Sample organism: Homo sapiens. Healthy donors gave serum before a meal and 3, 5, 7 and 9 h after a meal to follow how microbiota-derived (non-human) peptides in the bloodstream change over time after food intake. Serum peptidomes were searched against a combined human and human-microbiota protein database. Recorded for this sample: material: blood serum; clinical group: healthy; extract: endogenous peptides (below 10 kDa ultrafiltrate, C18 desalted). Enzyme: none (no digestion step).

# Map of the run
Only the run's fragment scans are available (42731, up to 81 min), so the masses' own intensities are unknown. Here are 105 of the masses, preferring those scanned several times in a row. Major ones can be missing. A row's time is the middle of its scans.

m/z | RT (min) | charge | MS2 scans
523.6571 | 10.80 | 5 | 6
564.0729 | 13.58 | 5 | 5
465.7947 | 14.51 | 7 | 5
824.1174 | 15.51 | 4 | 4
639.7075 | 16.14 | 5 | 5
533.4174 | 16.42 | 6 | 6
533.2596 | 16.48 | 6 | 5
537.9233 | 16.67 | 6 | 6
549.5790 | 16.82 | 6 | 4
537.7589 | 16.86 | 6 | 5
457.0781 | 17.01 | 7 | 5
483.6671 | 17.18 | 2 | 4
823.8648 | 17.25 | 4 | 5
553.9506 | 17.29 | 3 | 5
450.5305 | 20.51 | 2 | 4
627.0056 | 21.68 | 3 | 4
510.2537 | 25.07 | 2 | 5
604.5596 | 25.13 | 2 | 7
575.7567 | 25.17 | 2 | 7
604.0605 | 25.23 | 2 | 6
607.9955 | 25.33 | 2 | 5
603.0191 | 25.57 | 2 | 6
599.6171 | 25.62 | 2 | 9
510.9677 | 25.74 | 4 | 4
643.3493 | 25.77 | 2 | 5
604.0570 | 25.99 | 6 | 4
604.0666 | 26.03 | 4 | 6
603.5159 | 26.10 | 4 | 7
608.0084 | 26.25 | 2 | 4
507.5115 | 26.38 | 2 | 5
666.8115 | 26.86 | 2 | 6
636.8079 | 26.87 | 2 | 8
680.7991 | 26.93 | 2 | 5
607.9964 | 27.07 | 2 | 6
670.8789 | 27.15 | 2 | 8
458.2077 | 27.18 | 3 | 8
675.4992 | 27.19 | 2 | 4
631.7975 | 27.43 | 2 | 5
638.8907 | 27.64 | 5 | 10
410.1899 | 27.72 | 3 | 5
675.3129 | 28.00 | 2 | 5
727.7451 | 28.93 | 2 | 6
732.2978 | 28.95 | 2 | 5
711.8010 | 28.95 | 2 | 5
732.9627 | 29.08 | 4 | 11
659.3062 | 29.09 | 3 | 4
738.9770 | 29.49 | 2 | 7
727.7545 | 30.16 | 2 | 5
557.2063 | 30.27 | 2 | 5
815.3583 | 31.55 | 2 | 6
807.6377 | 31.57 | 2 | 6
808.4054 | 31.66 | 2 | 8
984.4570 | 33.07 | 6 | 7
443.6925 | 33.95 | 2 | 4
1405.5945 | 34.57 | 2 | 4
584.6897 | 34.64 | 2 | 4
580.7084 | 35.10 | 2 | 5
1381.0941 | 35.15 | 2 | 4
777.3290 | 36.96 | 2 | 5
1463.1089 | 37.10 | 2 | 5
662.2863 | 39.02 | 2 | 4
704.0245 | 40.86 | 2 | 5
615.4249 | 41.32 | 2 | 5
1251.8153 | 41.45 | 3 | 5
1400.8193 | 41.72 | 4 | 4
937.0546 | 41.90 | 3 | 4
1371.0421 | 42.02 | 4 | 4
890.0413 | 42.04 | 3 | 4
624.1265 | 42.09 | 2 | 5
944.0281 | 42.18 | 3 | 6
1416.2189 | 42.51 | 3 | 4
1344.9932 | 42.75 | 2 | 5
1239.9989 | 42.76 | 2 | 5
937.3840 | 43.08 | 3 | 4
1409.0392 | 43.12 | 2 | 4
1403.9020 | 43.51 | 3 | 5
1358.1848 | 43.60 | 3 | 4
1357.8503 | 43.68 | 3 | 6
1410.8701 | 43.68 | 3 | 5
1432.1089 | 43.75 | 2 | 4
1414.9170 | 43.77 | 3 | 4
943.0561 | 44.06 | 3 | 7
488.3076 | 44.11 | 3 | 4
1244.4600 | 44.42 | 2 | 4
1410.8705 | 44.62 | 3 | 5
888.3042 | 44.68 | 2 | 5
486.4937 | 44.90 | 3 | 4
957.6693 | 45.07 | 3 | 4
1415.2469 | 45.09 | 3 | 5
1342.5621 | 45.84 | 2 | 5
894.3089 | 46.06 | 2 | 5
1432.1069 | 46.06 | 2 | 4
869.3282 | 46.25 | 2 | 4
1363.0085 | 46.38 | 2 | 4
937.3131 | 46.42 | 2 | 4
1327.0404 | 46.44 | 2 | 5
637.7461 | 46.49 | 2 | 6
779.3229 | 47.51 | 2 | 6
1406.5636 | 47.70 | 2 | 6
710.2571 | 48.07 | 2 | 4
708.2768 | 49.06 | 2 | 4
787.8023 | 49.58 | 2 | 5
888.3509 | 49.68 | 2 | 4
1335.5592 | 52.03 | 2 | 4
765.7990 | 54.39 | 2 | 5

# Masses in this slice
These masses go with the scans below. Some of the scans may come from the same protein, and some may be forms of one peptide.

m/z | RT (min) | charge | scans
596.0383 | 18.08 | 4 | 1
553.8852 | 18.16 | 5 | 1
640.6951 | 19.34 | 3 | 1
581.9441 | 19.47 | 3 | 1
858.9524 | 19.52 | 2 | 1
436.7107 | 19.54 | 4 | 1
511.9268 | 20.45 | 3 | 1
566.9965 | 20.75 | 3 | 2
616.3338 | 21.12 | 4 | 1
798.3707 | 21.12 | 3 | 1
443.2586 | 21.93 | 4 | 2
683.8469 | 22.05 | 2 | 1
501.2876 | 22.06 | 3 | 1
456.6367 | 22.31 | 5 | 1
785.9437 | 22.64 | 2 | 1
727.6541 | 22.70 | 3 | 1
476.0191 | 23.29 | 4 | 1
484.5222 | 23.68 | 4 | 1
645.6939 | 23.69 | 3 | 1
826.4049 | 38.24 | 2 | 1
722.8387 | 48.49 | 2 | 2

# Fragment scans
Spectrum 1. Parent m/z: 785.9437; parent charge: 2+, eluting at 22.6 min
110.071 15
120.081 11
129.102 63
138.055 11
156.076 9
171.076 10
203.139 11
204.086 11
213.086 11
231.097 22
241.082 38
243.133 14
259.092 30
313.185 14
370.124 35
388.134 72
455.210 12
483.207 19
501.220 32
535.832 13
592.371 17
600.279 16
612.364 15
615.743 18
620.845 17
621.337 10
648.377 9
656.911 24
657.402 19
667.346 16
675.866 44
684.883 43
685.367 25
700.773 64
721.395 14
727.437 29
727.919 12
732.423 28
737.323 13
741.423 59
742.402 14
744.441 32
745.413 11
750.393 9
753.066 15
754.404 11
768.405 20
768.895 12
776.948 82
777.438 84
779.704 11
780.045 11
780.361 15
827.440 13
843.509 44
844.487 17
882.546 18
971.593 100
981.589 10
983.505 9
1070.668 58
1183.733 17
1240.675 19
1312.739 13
Peptide: EEELVKVREKQLA (confident)
Protein: Myosin-9 (MYH9, P35579)
Explained peaks:
* 203.139 = y2 +LA
* 744.441 = y6
* 843.509 = y7 +V
* 971.593 = y8 +K
* 1070.668 = y9 +V
* 535.832 = y9^2
* 1183.733 = y10 +L
* 592.371 = y10^2
* 656.911 = y11^2 +E
* 259.092 = b2 +EE
* 388.134 = b3 +E
* 501.220 = b4 +L
* 600.279 = b5 +V
* 827.440 = b7 +KV
* 1240.675 = b10 +REK
* 620.845 = b10^2
* 684.883 = b11^2 +Q
* 741.423 = b12^2 +L
* 313.185 = y3-18
* 648.377 = y11-17^2
* 241.082 = b2-18
* 370.124 = b3-18
* 483.207 = b4-18
* 675.866 = b11-18^2
* 732.423 = b12-18^2
* 231.097 = a2
* 776.948 = precursor-18^2
* 777.438 = precursor-17^2
* 243.133 = int EL

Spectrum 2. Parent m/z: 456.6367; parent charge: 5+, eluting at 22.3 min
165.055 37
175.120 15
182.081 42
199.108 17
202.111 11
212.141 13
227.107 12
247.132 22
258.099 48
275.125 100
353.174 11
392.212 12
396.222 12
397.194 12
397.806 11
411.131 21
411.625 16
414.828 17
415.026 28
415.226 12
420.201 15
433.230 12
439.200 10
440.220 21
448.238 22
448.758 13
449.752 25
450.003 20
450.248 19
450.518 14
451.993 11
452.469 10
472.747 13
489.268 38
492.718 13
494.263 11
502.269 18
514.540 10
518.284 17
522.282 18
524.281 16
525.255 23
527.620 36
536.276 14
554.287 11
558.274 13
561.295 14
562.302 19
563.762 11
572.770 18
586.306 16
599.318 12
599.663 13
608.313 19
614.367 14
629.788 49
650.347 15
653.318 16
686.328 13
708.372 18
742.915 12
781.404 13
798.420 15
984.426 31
Peptide: HHPETSRPDSNIYKKPPIY (probable)
Protein: Dematin (DMTN, Q08495)
Explained peaks:
* 182.081 = y1 +Y
* 392.212 = y3 +PI
* 489.268 = y4 +P
* 275.125 = b2 +HH
* 572.770 = b10^2
* 629.788 = b11^2 +N
* 686.328 = b12^2 +I
* 563.762 = b10-18^2
* 247.132 = a2

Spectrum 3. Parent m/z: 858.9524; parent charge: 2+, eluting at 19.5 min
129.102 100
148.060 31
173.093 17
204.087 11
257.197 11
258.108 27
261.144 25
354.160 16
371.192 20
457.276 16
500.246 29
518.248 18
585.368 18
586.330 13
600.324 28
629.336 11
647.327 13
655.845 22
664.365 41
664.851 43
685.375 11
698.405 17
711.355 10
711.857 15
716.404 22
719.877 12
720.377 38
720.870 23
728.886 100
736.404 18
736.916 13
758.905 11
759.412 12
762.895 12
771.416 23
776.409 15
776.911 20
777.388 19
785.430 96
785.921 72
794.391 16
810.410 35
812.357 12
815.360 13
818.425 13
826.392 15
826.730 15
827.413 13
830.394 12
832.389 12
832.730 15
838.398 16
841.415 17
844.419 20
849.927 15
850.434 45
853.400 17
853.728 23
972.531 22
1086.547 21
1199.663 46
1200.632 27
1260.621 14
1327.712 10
Peptide: AEKKKMQQNIQELE (confident)
Protein: Myosin-9 (MYH9, P35579)
Explained peaks:
* 148.060 = y1 +E
* 261.144 = y2 +L
* 518.248 = y4 +QE
* 1260.621 = y10
* 758.905 = y12^2 +KK
* 457.276 = b4
* 585.368 = b5 +K
* 716.404 = b6 +M
* 972.531 = b8 +QQ
* 1199.663 = b10 +NI
* 600.324 = b10^2
* 1327.712 = b11 +Q
* 664.365 = b11^2
* 728.886 = b12^2 +E
* 785.430 = b13^2 +L
* 698.405 = b6-18
* 655.845 = b11-17^2
* 719.877 = b12-18^2
* 720.377 = b12-17^2
* 776.409 = b13-18^2
* 776.911 = b13-17^2
* 173.093 = a2
* 850.434 = precursor-17^2
* 257.197 = int KK
* 258.108 = int QE
* 371.192 = int IQE
* 759.412 = y12^2+i

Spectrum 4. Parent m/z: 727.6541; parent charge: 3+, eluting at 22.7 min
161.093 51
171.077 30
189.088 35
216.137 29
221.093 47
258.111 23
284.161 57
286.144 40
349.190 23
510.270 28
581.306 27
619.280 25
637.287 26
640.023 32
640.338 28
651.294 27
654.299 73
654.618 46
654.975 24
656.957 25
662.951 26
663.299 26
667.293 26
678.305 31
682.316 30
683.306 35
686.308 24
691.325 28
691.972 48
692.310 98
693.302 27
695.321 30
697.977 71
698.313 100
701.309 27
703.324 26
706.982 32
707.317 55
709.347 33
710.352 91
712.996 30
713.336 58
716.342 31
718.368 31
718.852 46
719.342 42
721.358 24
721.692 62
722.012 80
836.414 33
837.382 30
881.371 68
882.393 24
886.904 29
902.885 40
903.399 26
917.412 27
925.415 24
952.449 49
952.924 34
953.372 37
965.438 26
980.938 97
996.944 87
Peptide: unknown

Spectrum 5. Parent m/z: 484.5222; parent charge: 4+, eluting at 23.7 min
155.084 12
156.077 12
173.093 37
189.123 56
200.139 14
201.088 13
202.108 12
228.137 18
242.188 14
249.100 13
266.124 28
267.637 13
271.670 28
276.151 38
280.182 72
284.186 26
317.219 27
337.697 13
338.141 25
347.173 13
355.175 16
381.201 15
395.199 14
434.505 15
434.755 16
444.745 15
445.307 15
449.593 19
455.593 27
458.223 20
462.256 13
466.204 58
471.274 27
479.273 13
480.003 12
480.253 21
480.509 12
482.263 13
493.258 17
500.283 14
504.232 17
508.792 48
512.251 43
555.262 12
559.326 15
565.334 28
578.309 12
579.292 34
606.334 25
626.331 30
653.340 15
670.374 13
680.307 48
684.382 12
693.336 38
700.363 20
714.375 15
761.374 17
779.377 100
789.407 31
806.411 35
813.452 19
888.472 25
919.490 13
Peptide: AEHQINLIKVDDNKKLG (confident)
Protein: Small ribosomal subunit protein eS12 (RPS12, P25398)
Explained peaks:
* 189.123 = y2 +LG
* 317.219 = y3 +K
* 445.307 = y4 +K
* 280.182 = y5^2 +N
* 337.697 = y6^2 +D
* 789.407 = y7 +D
* 888.472 = y8 +V
* 444.745 = y8^2
* 508.792 = y9^2 +K
* 565.334 = y10^2 +I
* 434.505 = y15^4
* 201.088 = b2 +AE
* 338.141 = b3 +H
* 466.204 = b4 +Q
* 579.292 = b5 +I
* 693.336 = b6 +N
* 347.173 = b6^2
* 806.411 = b7 +L
* 919.490 = b8 +I
* 271.670 = y5-17^2
* 500.283 = y9-17^2
* 670.374 = y12-17^2
* 395.199 = b7-17^2
* 173.093 = a2
* 242.188 = int IK
* 266.124 = int HQ
* 458.223 = int KVDD
* 434.755 = y15^4+i

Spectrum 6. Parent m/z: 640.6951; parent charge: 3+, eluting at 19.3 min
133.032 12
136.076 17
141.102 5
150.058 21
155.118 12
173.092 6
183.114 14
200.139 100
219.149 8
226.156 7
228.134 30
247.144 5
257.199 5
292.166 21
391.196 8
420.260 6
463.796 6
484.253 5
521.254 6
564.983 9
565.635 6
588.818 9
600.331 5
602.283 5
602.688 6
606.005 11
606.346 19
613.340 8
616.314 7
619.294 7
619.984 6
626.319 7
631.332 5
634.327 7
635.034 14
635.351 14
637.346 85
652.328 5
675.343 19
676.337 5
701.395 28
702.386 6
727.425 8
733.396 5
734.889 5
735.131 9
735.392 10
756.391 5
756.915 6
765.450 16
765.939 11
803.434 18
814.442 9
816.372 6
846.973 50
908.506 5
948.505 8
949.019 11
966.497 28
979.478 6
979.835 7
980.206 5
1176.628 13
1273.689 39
Peptide: NIYKKPPIYKQRESVG (confident)
Protein: Dematin (DMTN, Q08495)
Explained peaks:
* 675.343 = y6
* 803.434 = y7 +K
* 966.497 = y8 +Y
* 1176.628 = y10 +PI
* 588.818 = y10^2
* 1273.689 = y11 +P
* 637.346 = y11^2
* 701.395 = y12^2 +K
* 846.973 = y14^2 +YK
* 564.983 = y14^3
* 228.134 = b2 +NI
* 391.196 = b3 +Y
* 765.450 = b12^2
* 200.139 = a2
* 226.156 = int KP
* 257.199 = int KK
* 292.166 = int YK
* 420.260 = int YKK
* 136.076 = immonium Y

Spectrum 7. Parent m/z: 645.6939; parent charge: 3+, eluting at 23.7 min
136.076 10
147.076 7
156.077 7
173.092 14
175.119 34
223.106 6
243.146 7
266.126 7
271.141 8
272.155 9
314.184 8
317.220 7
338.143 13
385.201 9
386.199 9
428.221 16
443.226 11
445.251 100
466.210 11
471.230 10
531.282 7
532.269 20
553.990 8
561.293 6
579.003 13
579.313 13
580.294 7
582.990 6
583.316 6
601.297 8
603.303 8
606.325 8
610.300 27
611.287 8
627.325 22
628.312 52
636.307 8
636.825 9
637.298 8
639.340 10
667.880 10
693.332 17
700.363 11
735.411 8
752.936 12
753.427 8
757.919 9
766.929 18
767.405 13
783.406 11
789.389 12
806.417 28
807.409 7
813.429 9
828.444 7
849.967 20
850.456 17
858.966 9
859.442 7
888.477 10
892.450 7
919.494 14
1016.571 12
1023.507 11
The same neutral mass as scan 5, at another charge and at about the same time. The peaks in common include that scan's b3, b4, b6, b7, b8, y3 and y8.
Peptide: AEHQINLIKVDDNKKLG (probable)
Protein: Small ribosomal subunit protein eS12 (RPS12, P25398)
Explained peaks:
* 317.220 = y3 +KLG
* 888.477 = y8
* 1016.571 = y9 +K
* 579.003 = y15^3
* 338.143 = b3 +AEH
* 466.210 = b4 +Q
* 693.332 = b6 +IN
* 806.417 = b7 +L
* 919.494 = b8 +I
* 386.199 = y7-18^2
* 789.389 = b7-17
* 173.092 = a2

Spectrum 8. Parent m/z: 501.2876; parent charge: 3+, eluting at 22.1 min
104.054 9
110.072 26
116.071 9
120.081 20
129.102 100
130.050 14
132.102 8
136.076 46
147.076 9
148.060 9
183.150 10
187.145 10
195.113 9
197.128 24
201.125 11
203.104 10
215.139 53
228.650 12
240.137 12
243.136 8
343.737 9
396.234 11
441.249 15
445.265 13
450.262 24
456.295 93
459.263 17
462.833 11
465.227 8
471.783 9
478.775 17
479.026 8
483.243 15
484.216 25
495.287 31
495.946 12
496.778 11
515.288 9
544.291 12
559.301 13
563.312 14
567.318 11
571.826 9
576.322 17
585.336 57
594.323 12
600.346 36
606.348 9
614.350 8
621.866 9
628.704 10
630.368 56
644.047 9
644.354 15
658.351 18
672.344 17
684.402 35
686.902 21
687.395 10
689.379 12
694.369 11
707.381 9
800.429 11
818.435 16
Peptide: ELYRQKVEPLRA (probable)
Protein: Apolipoprotein A-I (APOA1, P02647)
Explained peaks:
* 456.295 = y4
* 228.650 = y4^2
* 585.336 = y5 +E
* 684.402 = y6 +V
* 630.368 = y10^2
* 686.902 = y11^2 +L
* 243.136 = b2 +EL
* 459.263 = b7^2
* 567.318 = y5-18
* 544.291 = b4-18
* 672.344 = b5-18
* 800.429 = b6-18
* 450.262 = b7-18^2
* 563.312 = b9-18^2
* 215.139 = a2
* 495.287 = precursor-18^3
* 576.322 = int YRQK
* 136.076 = immonium Y

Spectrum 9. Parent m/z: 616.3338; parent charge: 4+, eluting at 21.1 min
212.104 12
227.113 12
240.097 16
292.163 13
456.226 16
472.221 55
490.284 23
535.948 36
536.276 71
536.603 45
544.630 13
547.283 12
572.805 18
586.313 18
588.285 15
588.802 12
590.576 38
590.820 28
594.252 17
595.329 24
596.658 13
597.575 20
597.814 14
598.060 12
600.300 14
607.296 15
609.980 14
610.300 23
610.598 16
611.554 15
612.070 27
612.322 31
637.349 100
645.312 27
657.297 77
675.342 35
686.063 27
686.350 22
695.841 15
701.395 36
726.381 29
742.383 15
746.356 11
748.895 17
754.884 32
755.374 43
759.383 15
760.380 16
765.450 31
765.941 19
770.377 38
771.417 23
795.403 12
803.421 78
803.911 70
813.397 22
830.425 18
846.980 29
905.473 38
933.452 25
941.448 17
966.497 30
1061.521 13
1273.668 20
Compared with scan 6, this peptide measures about 542.24 Da heavier. Recurring here: that scan's y6, y7, y8, y11, y11^2, y12^2 and y14^2. Moved by the same mass: scan 6's b2 to 770.377 (b7 here), b3 to 933.452 (b8 here).
Peptide: SRPDSNIYKKPPIYKQRESVG (confident)
Protein: Dematin (DMTN, Q08495)
Explained peaks:
* 547.283 = y5
* 675.342 = y6 +Q
* 803.421 = y7 +K
* 966.497 = y8 +Y
* 1273.668 = y11 +PPI
* 637.349 = y11^2
* 701.395 = y12^2 +K
* 765.450 = y13^2 +K
* 846.980 = y14^2 +Y
* 456.226 = b4
* 657.297 = b6 +SN
* 770.377 = b7 +I
* 933.452 = b8 +Y
* 1061.521 = b9 +K
* 595.329 = b10^2 +K
* 596.658 = b15^3
* 227.113 = b2-17
* 586.313 = b10-18^2
* 742.383 = a7
* 612.070 = precursor-17^4
* 612.322 = precursor-17^4+i

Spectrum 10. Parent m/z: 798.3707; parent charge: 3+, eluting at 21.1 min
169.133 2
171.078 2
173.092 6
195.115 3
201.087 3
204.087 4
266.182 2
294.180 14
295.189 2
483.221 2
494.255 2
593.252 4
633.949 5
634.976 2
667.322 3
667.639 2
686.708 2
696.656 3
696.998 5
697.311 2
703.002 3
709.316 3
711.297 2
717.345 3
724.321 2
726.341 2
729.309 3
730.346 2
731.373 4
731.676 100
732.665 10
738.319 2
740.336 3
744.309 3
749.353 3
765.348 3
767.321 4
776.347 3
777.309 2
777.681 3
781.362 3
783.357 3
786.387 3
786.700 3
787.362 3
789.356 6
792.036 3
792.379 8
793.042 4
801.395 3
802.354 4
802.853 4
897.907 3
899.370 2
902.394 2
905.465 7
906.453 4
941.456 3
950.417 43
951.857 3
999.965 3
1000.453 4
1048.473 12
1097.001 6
Peptide: AEPPVPAQGEAPGEQARDERSDS (probable)
Protein: Eukaryotic translation initiation factor 3 subunit B (EIF3B, P55884)
Explained peaks:
* 593.252 = y5
* 709.316 = y13^2
* 802.354 = y15^2 +GE
* 950.417 = y18^2 +PAQ
* 999.965 = y19^2 +V
* 1048.473 = y20^2 +P
* 1097.001 = y21^2 +P
* 731.676 = y21^3
* 201.087 = b2 +AE
* 494.255 = b5 +PPV
* 173.092 = a2
* 792.379 = precursor-18^3
* 294.180 = int PPV
* 483.221 = int PAQGE
* 802.853 = y15^2+i

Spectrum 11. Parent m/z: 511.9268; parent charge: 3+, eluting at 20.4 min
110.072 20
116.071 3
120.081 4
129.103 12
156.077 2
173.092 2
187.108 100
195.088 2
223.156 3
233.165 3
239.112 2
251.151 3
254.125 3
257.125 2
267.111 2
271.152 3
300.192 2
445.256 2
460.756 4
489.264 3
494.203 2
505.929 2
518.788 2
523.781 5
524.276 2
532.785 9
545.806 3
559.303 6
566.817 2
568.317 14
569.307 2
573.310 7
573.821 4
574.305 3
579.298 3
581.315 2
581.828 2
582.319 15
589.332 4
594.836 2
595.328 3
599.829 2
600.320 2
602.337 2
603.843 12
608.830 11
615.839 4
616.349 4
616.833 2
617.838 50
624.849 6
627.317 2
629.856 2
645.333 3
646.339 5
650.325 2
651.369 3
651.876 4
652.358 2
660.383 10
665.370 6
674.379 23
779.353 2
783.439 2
Peptide: HLQAEAEKLEQHT (probable)
Protein: Cas scaffolding protein family member 4 (CASS4, Q9NQ75)
Explained peaks:
* 257.125 = y2 +HT
* 627.317 = y5 +LEQ
* 251.151 = b2 +HL
* 579.298 = b5 +QAE
* 650.325 = b6 +A
* 779.353 = b7 +E
* 239.112 = y2-18
* 223.156 = a2
* 505.929 = precursor-18^3
* 110.072 = immonium H

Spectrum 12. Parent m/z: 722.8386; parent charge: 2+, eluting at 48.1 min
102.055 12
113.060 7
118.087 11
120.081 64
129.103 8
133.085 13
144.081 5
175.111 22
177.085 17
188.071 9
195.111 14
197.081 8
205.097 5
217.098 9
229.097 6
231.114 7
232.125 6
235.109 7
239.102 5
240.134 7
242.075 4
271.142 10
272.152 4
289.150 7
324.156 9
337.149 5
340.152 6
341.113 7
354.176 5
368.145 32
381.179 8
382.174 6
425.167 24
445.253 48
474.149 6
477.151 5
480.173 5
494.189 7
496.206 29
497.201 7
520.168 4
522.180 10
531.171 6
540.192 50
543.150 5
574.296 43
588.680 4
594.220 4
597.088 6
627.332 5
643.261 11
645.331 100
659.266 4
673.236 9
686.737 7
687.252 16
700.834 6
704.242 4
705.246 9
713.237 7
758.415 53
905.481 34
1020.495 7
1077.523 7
Peptide: no peptide assigned

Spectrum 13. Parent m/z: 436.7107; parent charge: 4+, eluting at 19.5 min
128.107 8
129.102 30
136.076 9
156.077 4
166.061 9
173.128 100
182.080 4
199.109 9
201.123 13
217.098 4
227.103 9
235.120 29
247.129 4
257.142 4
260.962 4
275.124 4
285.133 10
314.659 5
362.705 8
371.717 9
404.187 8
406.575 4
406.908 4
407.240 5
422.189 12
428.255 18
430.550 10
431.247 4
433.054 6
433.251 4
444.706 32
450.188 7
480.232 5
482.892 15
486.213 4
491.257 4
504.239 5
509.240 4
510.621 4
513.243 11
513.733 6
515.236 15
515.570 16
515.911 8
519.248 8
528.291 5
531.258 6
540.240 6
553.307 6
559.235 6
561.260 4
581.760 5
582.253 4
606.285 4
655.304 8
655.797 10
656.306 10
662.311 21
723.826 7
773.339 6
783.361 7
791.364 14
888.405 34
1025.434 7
Peptide: SLPHFHHPETSRPDS (confident)
Protein: Dematin (DMTN, Q08495)
Explained peaks:
* 561.260 = y5
* 662.311 = y6 +T
* 791.364 = y7 +E
* 888.405 = y8 +P
* 444.706 = y8^2
* 513.243 = y9^2 +H
* 581.760 = y10^2 +H
* 655.304 = y11^2 +F
* 723.826 = y12^2 +H
* 482.892 = y12^3
* 515.236 = y13^3 +P
* 201.123 = b2 +SL
* 773.339 = y7-18
* 504.239 = y9-18^2
* 173.128 = a2
* 199.109 = int PE-28
* 227.103 = int PE
* 235.120 = int PH
* 247.129 = int HH-28
* 257.142 = int HF-28
* 275.124 = int HH
* 285.133 = int HF
* 519.248 = int PHFH
* 656.306 = int PHFHH
* 515.570 = y13^3+i

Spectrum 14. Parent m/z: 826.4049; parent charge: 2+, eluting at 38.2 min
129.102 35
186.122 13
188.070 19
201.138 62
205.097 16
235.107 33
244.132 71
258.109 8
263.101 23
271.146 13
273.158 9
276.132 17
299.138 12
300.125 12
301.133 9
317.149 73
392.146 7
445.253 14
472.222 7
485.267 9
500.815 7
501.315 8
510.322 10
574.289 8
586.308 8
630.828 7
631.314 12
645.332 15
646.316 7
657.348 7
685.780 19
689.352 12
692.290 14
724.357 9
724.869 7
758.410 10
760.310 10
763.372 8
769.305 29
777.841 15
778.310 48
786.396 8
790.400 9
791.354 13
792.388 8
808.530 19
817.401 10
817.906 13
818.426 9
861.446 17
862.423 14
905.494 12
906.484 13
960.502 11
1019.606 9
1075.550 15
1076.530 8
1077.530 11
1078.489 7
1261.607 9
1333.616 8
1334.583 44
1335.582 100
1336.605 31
Peptide: DFEGKDVATKVGEAW (confident)
Protein: Zinc finger protein 185 (ZNF185, O15231)
Explained peaks:
* 205.097 = y1 +W
* 276.132 = y2 +A
* 689.352 = y6
* 790.400 = y7 +T
* 861.446 = y8 +A
* 960.502 = y9 +V
* 1075.550 = y10 +D
* 630.828 = y12^2 +GK
* 263.101 = b2 +DF
* 392.146 = b3 +E
* 692.290 = b6 +GKD
* 791.354 = b7 +V
* 724.357 = b14^2
* 235.107 = a2
* 817.401 = precursor-18^2
* 817.906 = precursor-18^2+i

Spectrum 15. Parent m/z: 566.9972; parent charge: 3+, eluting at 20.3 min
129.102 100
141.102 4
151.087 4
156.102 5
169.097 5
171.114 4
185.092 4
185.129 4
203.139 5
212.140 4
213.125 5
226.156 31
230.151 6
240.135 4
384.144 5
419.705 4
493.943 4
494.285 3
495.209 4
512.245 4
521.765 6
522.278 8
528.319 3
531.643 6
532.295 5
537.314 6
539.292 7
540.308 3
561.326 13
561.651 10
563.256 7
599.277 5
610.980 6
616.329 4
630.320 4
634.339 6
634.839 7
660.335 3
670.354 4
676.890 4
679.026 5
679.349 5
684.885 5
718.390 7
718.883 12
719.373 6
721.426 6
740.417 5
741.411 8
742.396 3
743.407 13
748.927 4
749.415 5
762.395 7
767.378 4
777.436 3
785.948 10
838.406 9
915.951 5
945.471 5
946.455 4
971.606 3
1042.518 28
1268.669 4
Relative to scan 1, this peptide measures about 128.10 Da heavier. Recurring here: that scan's y2 and y8. Shifted by that mass, divided by the ion's charge: that scan's b11^2 to 748.927 (b12^2 here).
Peptide: KEEELVKVREKQLA (probable)
Protein: Myosin-9 (MYH9, P35579)
Explained peaks:
* 203.139 = y2 +LA
* 230.151 = y4^2 +KQ
* 971.606 = y8
* 721.426 = y12^2
* 785.948 = y13^2 +E
* 748.927 = b12^2
* 185.129 = y2-18
* 777.436 = y13-17^2
* 240.135 = b2-18
* 185.092 = b3-18^2
* 740.417 = b12-17^2
* 561.326 = precursor-17^3
Probable co-eluting peptide: KTPDGNKSPAPKPSDLRPGDVS (4+), giving y6 630.320, y7 743.407, y9 945.471, y10 1042.518

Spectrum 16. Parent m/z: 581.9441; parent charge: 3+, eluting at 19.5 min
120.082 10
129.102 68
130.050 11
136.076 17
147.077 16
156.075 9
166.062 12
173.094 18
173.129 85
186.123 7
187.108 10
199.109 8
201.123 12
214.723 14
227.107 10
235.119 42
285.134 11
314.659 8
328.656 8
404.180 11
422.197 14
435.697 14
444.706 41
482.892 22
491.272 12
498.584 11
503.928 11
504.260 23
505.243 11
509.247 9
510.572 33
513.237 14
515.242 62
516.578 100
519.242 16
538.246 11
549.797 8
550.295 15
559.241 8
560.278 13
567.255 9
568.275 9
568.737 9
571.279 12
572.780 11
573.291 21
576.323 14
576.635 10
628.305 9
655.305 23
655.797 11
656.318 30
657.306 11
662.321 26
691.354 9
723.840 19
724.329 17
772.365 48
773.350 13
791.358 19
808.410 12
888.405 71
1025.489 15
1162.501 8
The same neutral mass as scan 13, at another charge and at about the same time. Recurring here: that scan's y7, y8, y8^2, y9^2, y11^2, y12^2, y12^3 and y13^3.
Peptide: SLPHFHHPETSRPDS (confident)
Protein: Dematin (DMTN, Q08495)
Explained peaks:
* 662.321 = y6
* 791.358 = y7 +E
* 888.405 = y8 +P
* 444.706 = y8^2
* 513.237 = y9^2 +H
* 1162.501 = y10 +H
* 655.305 = y11^2 +F
* 723.840 = y12^2 +H
* 482.892 = y12^3
* 772.365 = y13^2 +P
* 515.242 = y13^3
* 201.123 = b2 +SL
* 773.350 = y7-18
* 435.697 = y8-18^2
* 173.129 = a2
* 422.197 = int HFH
* 120.082 = immonium F

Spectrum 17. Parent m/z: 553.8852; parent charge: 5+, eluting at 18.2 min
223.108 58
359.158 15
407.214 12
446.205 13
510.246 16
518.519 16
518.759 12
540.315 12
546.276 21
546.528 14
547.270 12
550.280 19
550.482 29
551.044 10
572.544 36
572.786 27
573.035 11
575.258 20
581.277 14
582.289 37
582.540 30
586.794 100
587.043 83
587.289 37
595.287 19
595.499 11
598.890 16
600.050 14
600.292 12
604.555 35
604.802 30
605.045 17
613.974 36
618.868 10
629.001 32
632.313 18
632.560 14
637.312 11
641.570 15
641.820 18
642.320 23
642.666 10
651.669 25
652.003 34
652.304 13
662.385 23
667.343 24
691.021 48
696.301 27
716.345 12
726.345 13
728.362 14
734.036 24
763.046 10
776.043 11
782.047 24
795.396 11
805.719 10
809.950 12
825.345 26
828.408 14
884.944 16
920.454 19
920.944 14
Peptide: AIKEEEEEKGKPRGEEIPTQKPDQ (possible)
Protein: cGMP-inhibited 3',5'-cyclic phosphodiesterase 3A (PDE3A, Q14432), if the peptide is right
Explained peaks:
* 359.158 = y3 +PDQ
* 716.345 = y6 +TQK
* 407.214 = y7^2 +P
* 920.454 = b16^2
* 613.974 = b16^3
* 651.669 = b17^3 +I
* 795.396 = y7-18
* 550.280 = precursor-18^5
* 550.482 = precursor-17^5
* 652.003 = b17^3+i

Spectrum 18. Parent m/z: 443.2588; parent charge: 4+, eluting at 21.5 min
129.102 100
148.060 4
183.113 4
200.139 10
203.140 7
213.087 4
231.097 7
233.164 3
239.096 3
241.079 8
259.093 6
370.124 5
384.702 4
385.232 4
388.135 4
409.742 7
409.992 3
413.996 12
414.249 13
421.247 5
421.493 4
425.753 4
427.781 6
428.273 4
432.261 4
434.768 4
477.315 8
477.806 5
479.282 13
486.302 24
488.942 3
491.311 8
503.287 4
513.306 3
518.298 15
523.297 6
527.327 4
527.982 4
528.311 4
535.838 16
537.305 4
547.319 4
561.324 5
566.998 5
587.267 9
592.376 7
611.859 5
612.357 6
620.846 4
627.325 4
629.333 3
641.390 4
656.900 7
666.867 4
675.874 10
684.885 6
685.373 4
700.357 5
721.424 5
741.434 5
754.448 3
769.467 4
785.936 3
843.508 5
Compared with scan 15, this peptide measures about 71.04 Da heavier. The peaks in common include that scan's y2, y12^2 and y13^2.
Peptide: AKEEELVKVREKQLA (confident)
Protein: Myosin-9 (MYH9, P35579)
Explained peaks:
* 203.140 = y2 +LA
* 843.508 = y7
* 486.302 = y8^2 +K
* 535.838 = y9^2 +V
* 592.376 = y10^2 +L
* 656.900 = y11^2 +E
* 721.424 = y12^2 +E
* 785.936 = y13^2 +E
* 566.998 = y14^3 +K
* 200.139 = b2 +AK
* 587.267 = b5 +EEE
* 700.357 = b6 +L
* 523.297 = b13^3
* 527.327 = y9-17^2
* 183.113 = b2-17
* 370.124 = int EEE-18
* 388.135 = int EEE
* 414.249 = int REK

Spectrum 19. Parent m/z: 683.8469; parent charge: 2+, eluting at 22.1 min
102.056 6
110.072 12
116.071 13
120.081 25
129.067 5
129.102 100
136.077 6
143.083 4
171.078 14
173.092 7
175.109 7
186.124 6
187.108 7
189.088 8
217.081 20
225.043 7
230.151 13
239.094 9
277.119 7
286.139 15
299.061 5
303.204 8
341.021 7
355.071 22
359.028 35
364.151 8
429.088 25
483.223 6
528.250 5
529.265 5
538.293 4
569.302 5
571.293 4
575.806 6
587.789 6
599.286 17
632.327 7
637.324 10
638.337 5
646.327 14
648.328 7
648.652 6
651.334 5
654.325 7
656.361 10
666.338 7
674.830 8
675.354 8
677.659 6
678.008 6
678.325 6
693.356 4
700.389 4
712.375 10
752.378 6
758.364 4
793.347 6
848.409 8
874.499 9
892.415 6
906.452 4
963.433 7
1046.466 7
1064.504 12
Peptide: TDFEGKDVATKVG (confident)
Protein: Zinc finger protein 185 (ZNF185, O15231)
Explained peaks:
* 175.109 = y2 +VG
* 303.204 = y3 +K
* 874.499 = y9
* 575.806 = y11^2 +FE
* 217.081 = b2 +TD
* 364.151 = b3 +F
* 793.347 = b7
* 892.415 = b8 +V
* 963.433 = b9 +A
* 1064.504 = b10 +T
* 646.327 = b12^2 +KV
* 1046.466 = b10-18
* 587.789 = b11-18^2
* 637.324 = b12-18^2
* 189.088 = a2
* 674.830 = precursor-18^2
* 286.139 = int DVA
* 102.056 = immonium E
* 120.081 = immonium F

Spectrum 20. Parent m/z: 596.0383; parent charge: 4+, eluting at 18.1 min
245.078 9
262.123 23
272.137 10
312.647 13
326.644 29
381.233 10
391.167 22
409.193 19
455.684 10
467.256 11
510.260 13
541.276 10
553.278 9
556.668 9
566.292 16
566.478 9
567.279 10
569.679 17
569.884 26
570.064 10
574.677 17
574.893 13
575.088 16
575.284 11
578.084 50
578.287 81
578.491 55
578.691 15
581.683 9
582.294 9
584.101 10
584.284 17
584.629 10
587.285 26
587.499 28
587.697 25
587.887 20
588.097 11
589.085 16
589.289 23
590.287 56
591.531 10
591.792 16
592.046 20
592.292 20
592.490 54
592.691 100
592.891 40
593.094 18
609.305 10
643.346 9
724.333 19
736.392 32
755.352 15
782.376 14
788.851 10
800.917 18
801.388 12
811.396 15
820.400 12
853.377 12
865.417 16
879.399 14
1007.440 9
Peptide: RDHNEEEGEETGLRDEKPIK (probable)
Protein: Leucine-rich repeat flightless-interacting protein 1 (LRRFIP1, Q32MZ4)
Explained peaks:
* 736.392 = y13^2
* 800.917 = y14^2 +E
* 865.417 = y15^2 +E
* 272.137 = b2 +RD
* 409.193 = b3 +H
* 262.123 = b4^2 +N
* 326.644 = b5^2 +E
* 391.167 = b6^2 +E
* 455.684 = b7^2 +E
* 591.531 = precursor-18^4
* 591.792 = precursor-17^4
* 592.046 = precursor-17^4+i
* 592.292 = precursor-17^4+2i

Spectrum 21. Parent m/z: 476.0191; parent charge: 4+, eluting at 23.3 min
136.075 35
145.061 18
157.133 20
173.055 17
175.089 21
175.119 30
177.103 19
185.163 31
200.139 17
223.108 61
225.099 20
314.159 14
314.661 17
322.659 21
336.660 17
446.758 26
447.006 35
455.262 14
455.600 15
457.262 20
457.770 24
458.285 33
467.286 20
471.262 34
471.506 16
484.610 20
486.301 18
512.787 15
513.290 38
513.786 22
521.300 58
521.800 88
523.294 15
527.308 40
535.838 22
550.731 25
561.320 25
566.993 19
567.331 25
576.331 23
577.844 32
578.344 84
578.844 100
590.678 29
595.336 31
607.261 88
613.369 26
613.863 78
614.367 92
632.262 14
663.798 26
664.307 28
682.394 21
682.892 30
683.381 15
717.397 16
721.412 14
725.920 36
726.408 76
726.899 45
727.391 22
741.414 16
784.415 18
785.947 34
Against scan 18, the neutral mass is about 131.04 Da heavier. The peaks in common include scan 18's y8^2, y9^2, y12^2 and y14^3.
Peptide: MAKEEELVKVREKQLA (probable)
Protein: Myosin-9 (MYH9, P35579)
Explained peaks:
* 486.301 = y8^2
* 535.838 = y9^2 +V
* 721.412 = y12^2 +EEL
* 566.993 = y14^3 +KE
* 590.678 = y15^3 +A
* 785.947 = b13^2
* 314.159 = b3-17
* 175.089 = a2
* 567.331 = y14^3+i

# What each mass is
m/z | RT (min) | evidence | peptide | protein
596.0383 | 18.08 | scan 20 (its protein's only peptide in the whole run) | RDHNEEEGEETGLRDEKPIK | LRRFIP1 (rests on one peptide)
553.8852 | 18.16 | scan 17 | AIKEEEEEKGKPRGEEIPTQKPDQ (uncertain) | PDE3A, if the peptide is right
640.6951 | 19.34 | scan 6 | NIYKKPPIYKQRESVG | DMTN
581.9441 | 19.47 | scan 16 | SLPHFHHPETSRPDS | DMTN
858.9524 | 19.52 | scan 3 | AEKKKMQQNIQELE | MYH9
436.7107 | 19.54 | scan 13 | SLPHFHHPETSRPDS | DMTN
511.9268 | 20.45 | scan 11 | HLQAEAEKLEQHT | CASS4
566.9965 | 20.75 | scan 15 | KEEELVKVREKQLA | MYH9
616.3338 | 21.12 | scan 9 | SRPDSNIYKKPPIYKQRESVG | DMTN
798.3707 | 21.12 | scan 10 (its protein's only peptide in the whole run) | AEPPVPAQGEAPGEQARDERSDS | EIF3B (rests on one peptide)
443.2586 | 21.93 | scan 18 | AKEEELVKVREKQLA | MYH9
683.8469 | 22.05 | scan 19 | TDFEGKDVATKVG | ZNF185
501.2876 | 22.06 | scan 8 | ELYRQKVEPLRA | APOA1
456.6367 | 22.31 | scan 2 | HHPETSRPDSNIYKKPPIY | DMTN
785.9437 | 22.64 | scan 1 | EEELVKVREKQLA | MYH9
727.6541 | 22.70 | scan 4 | unknown | -
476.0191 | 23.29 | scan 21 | MAKEEELVKVREKQLA | MYH9
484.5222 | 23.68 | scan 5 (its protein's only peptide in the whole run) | AEHQINLIKVDDNKKLG | RPS12 (rests on one peptide)
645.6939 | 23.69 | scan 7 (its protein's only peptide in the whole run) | AEHQINLIKVDDNKKLG | RPS12 (rests on one peptide)
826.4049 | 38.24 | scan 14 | DFEGKDVATKVGEAW | ZNF185
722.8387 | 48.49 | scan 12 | unknown | -

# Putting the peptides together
- Scans 1, 3, 15, 18 and 21: 5 peptides of Myosin-9 (MYH9, P35579). These scans cover residues 848-863 and 936-949 of its 1960 residues.
- Scans 2, 6, 9, 13 and 16: 4 peptides of Dematin (DMTN, Q08495). These scans cover residues 124-154 of its 405 residues.
- Scans 14 and 19: 2 peptides of Zinc finger protein 185 (ZNF185, O15231). These scans cover residues 472-487 of its 689 residues.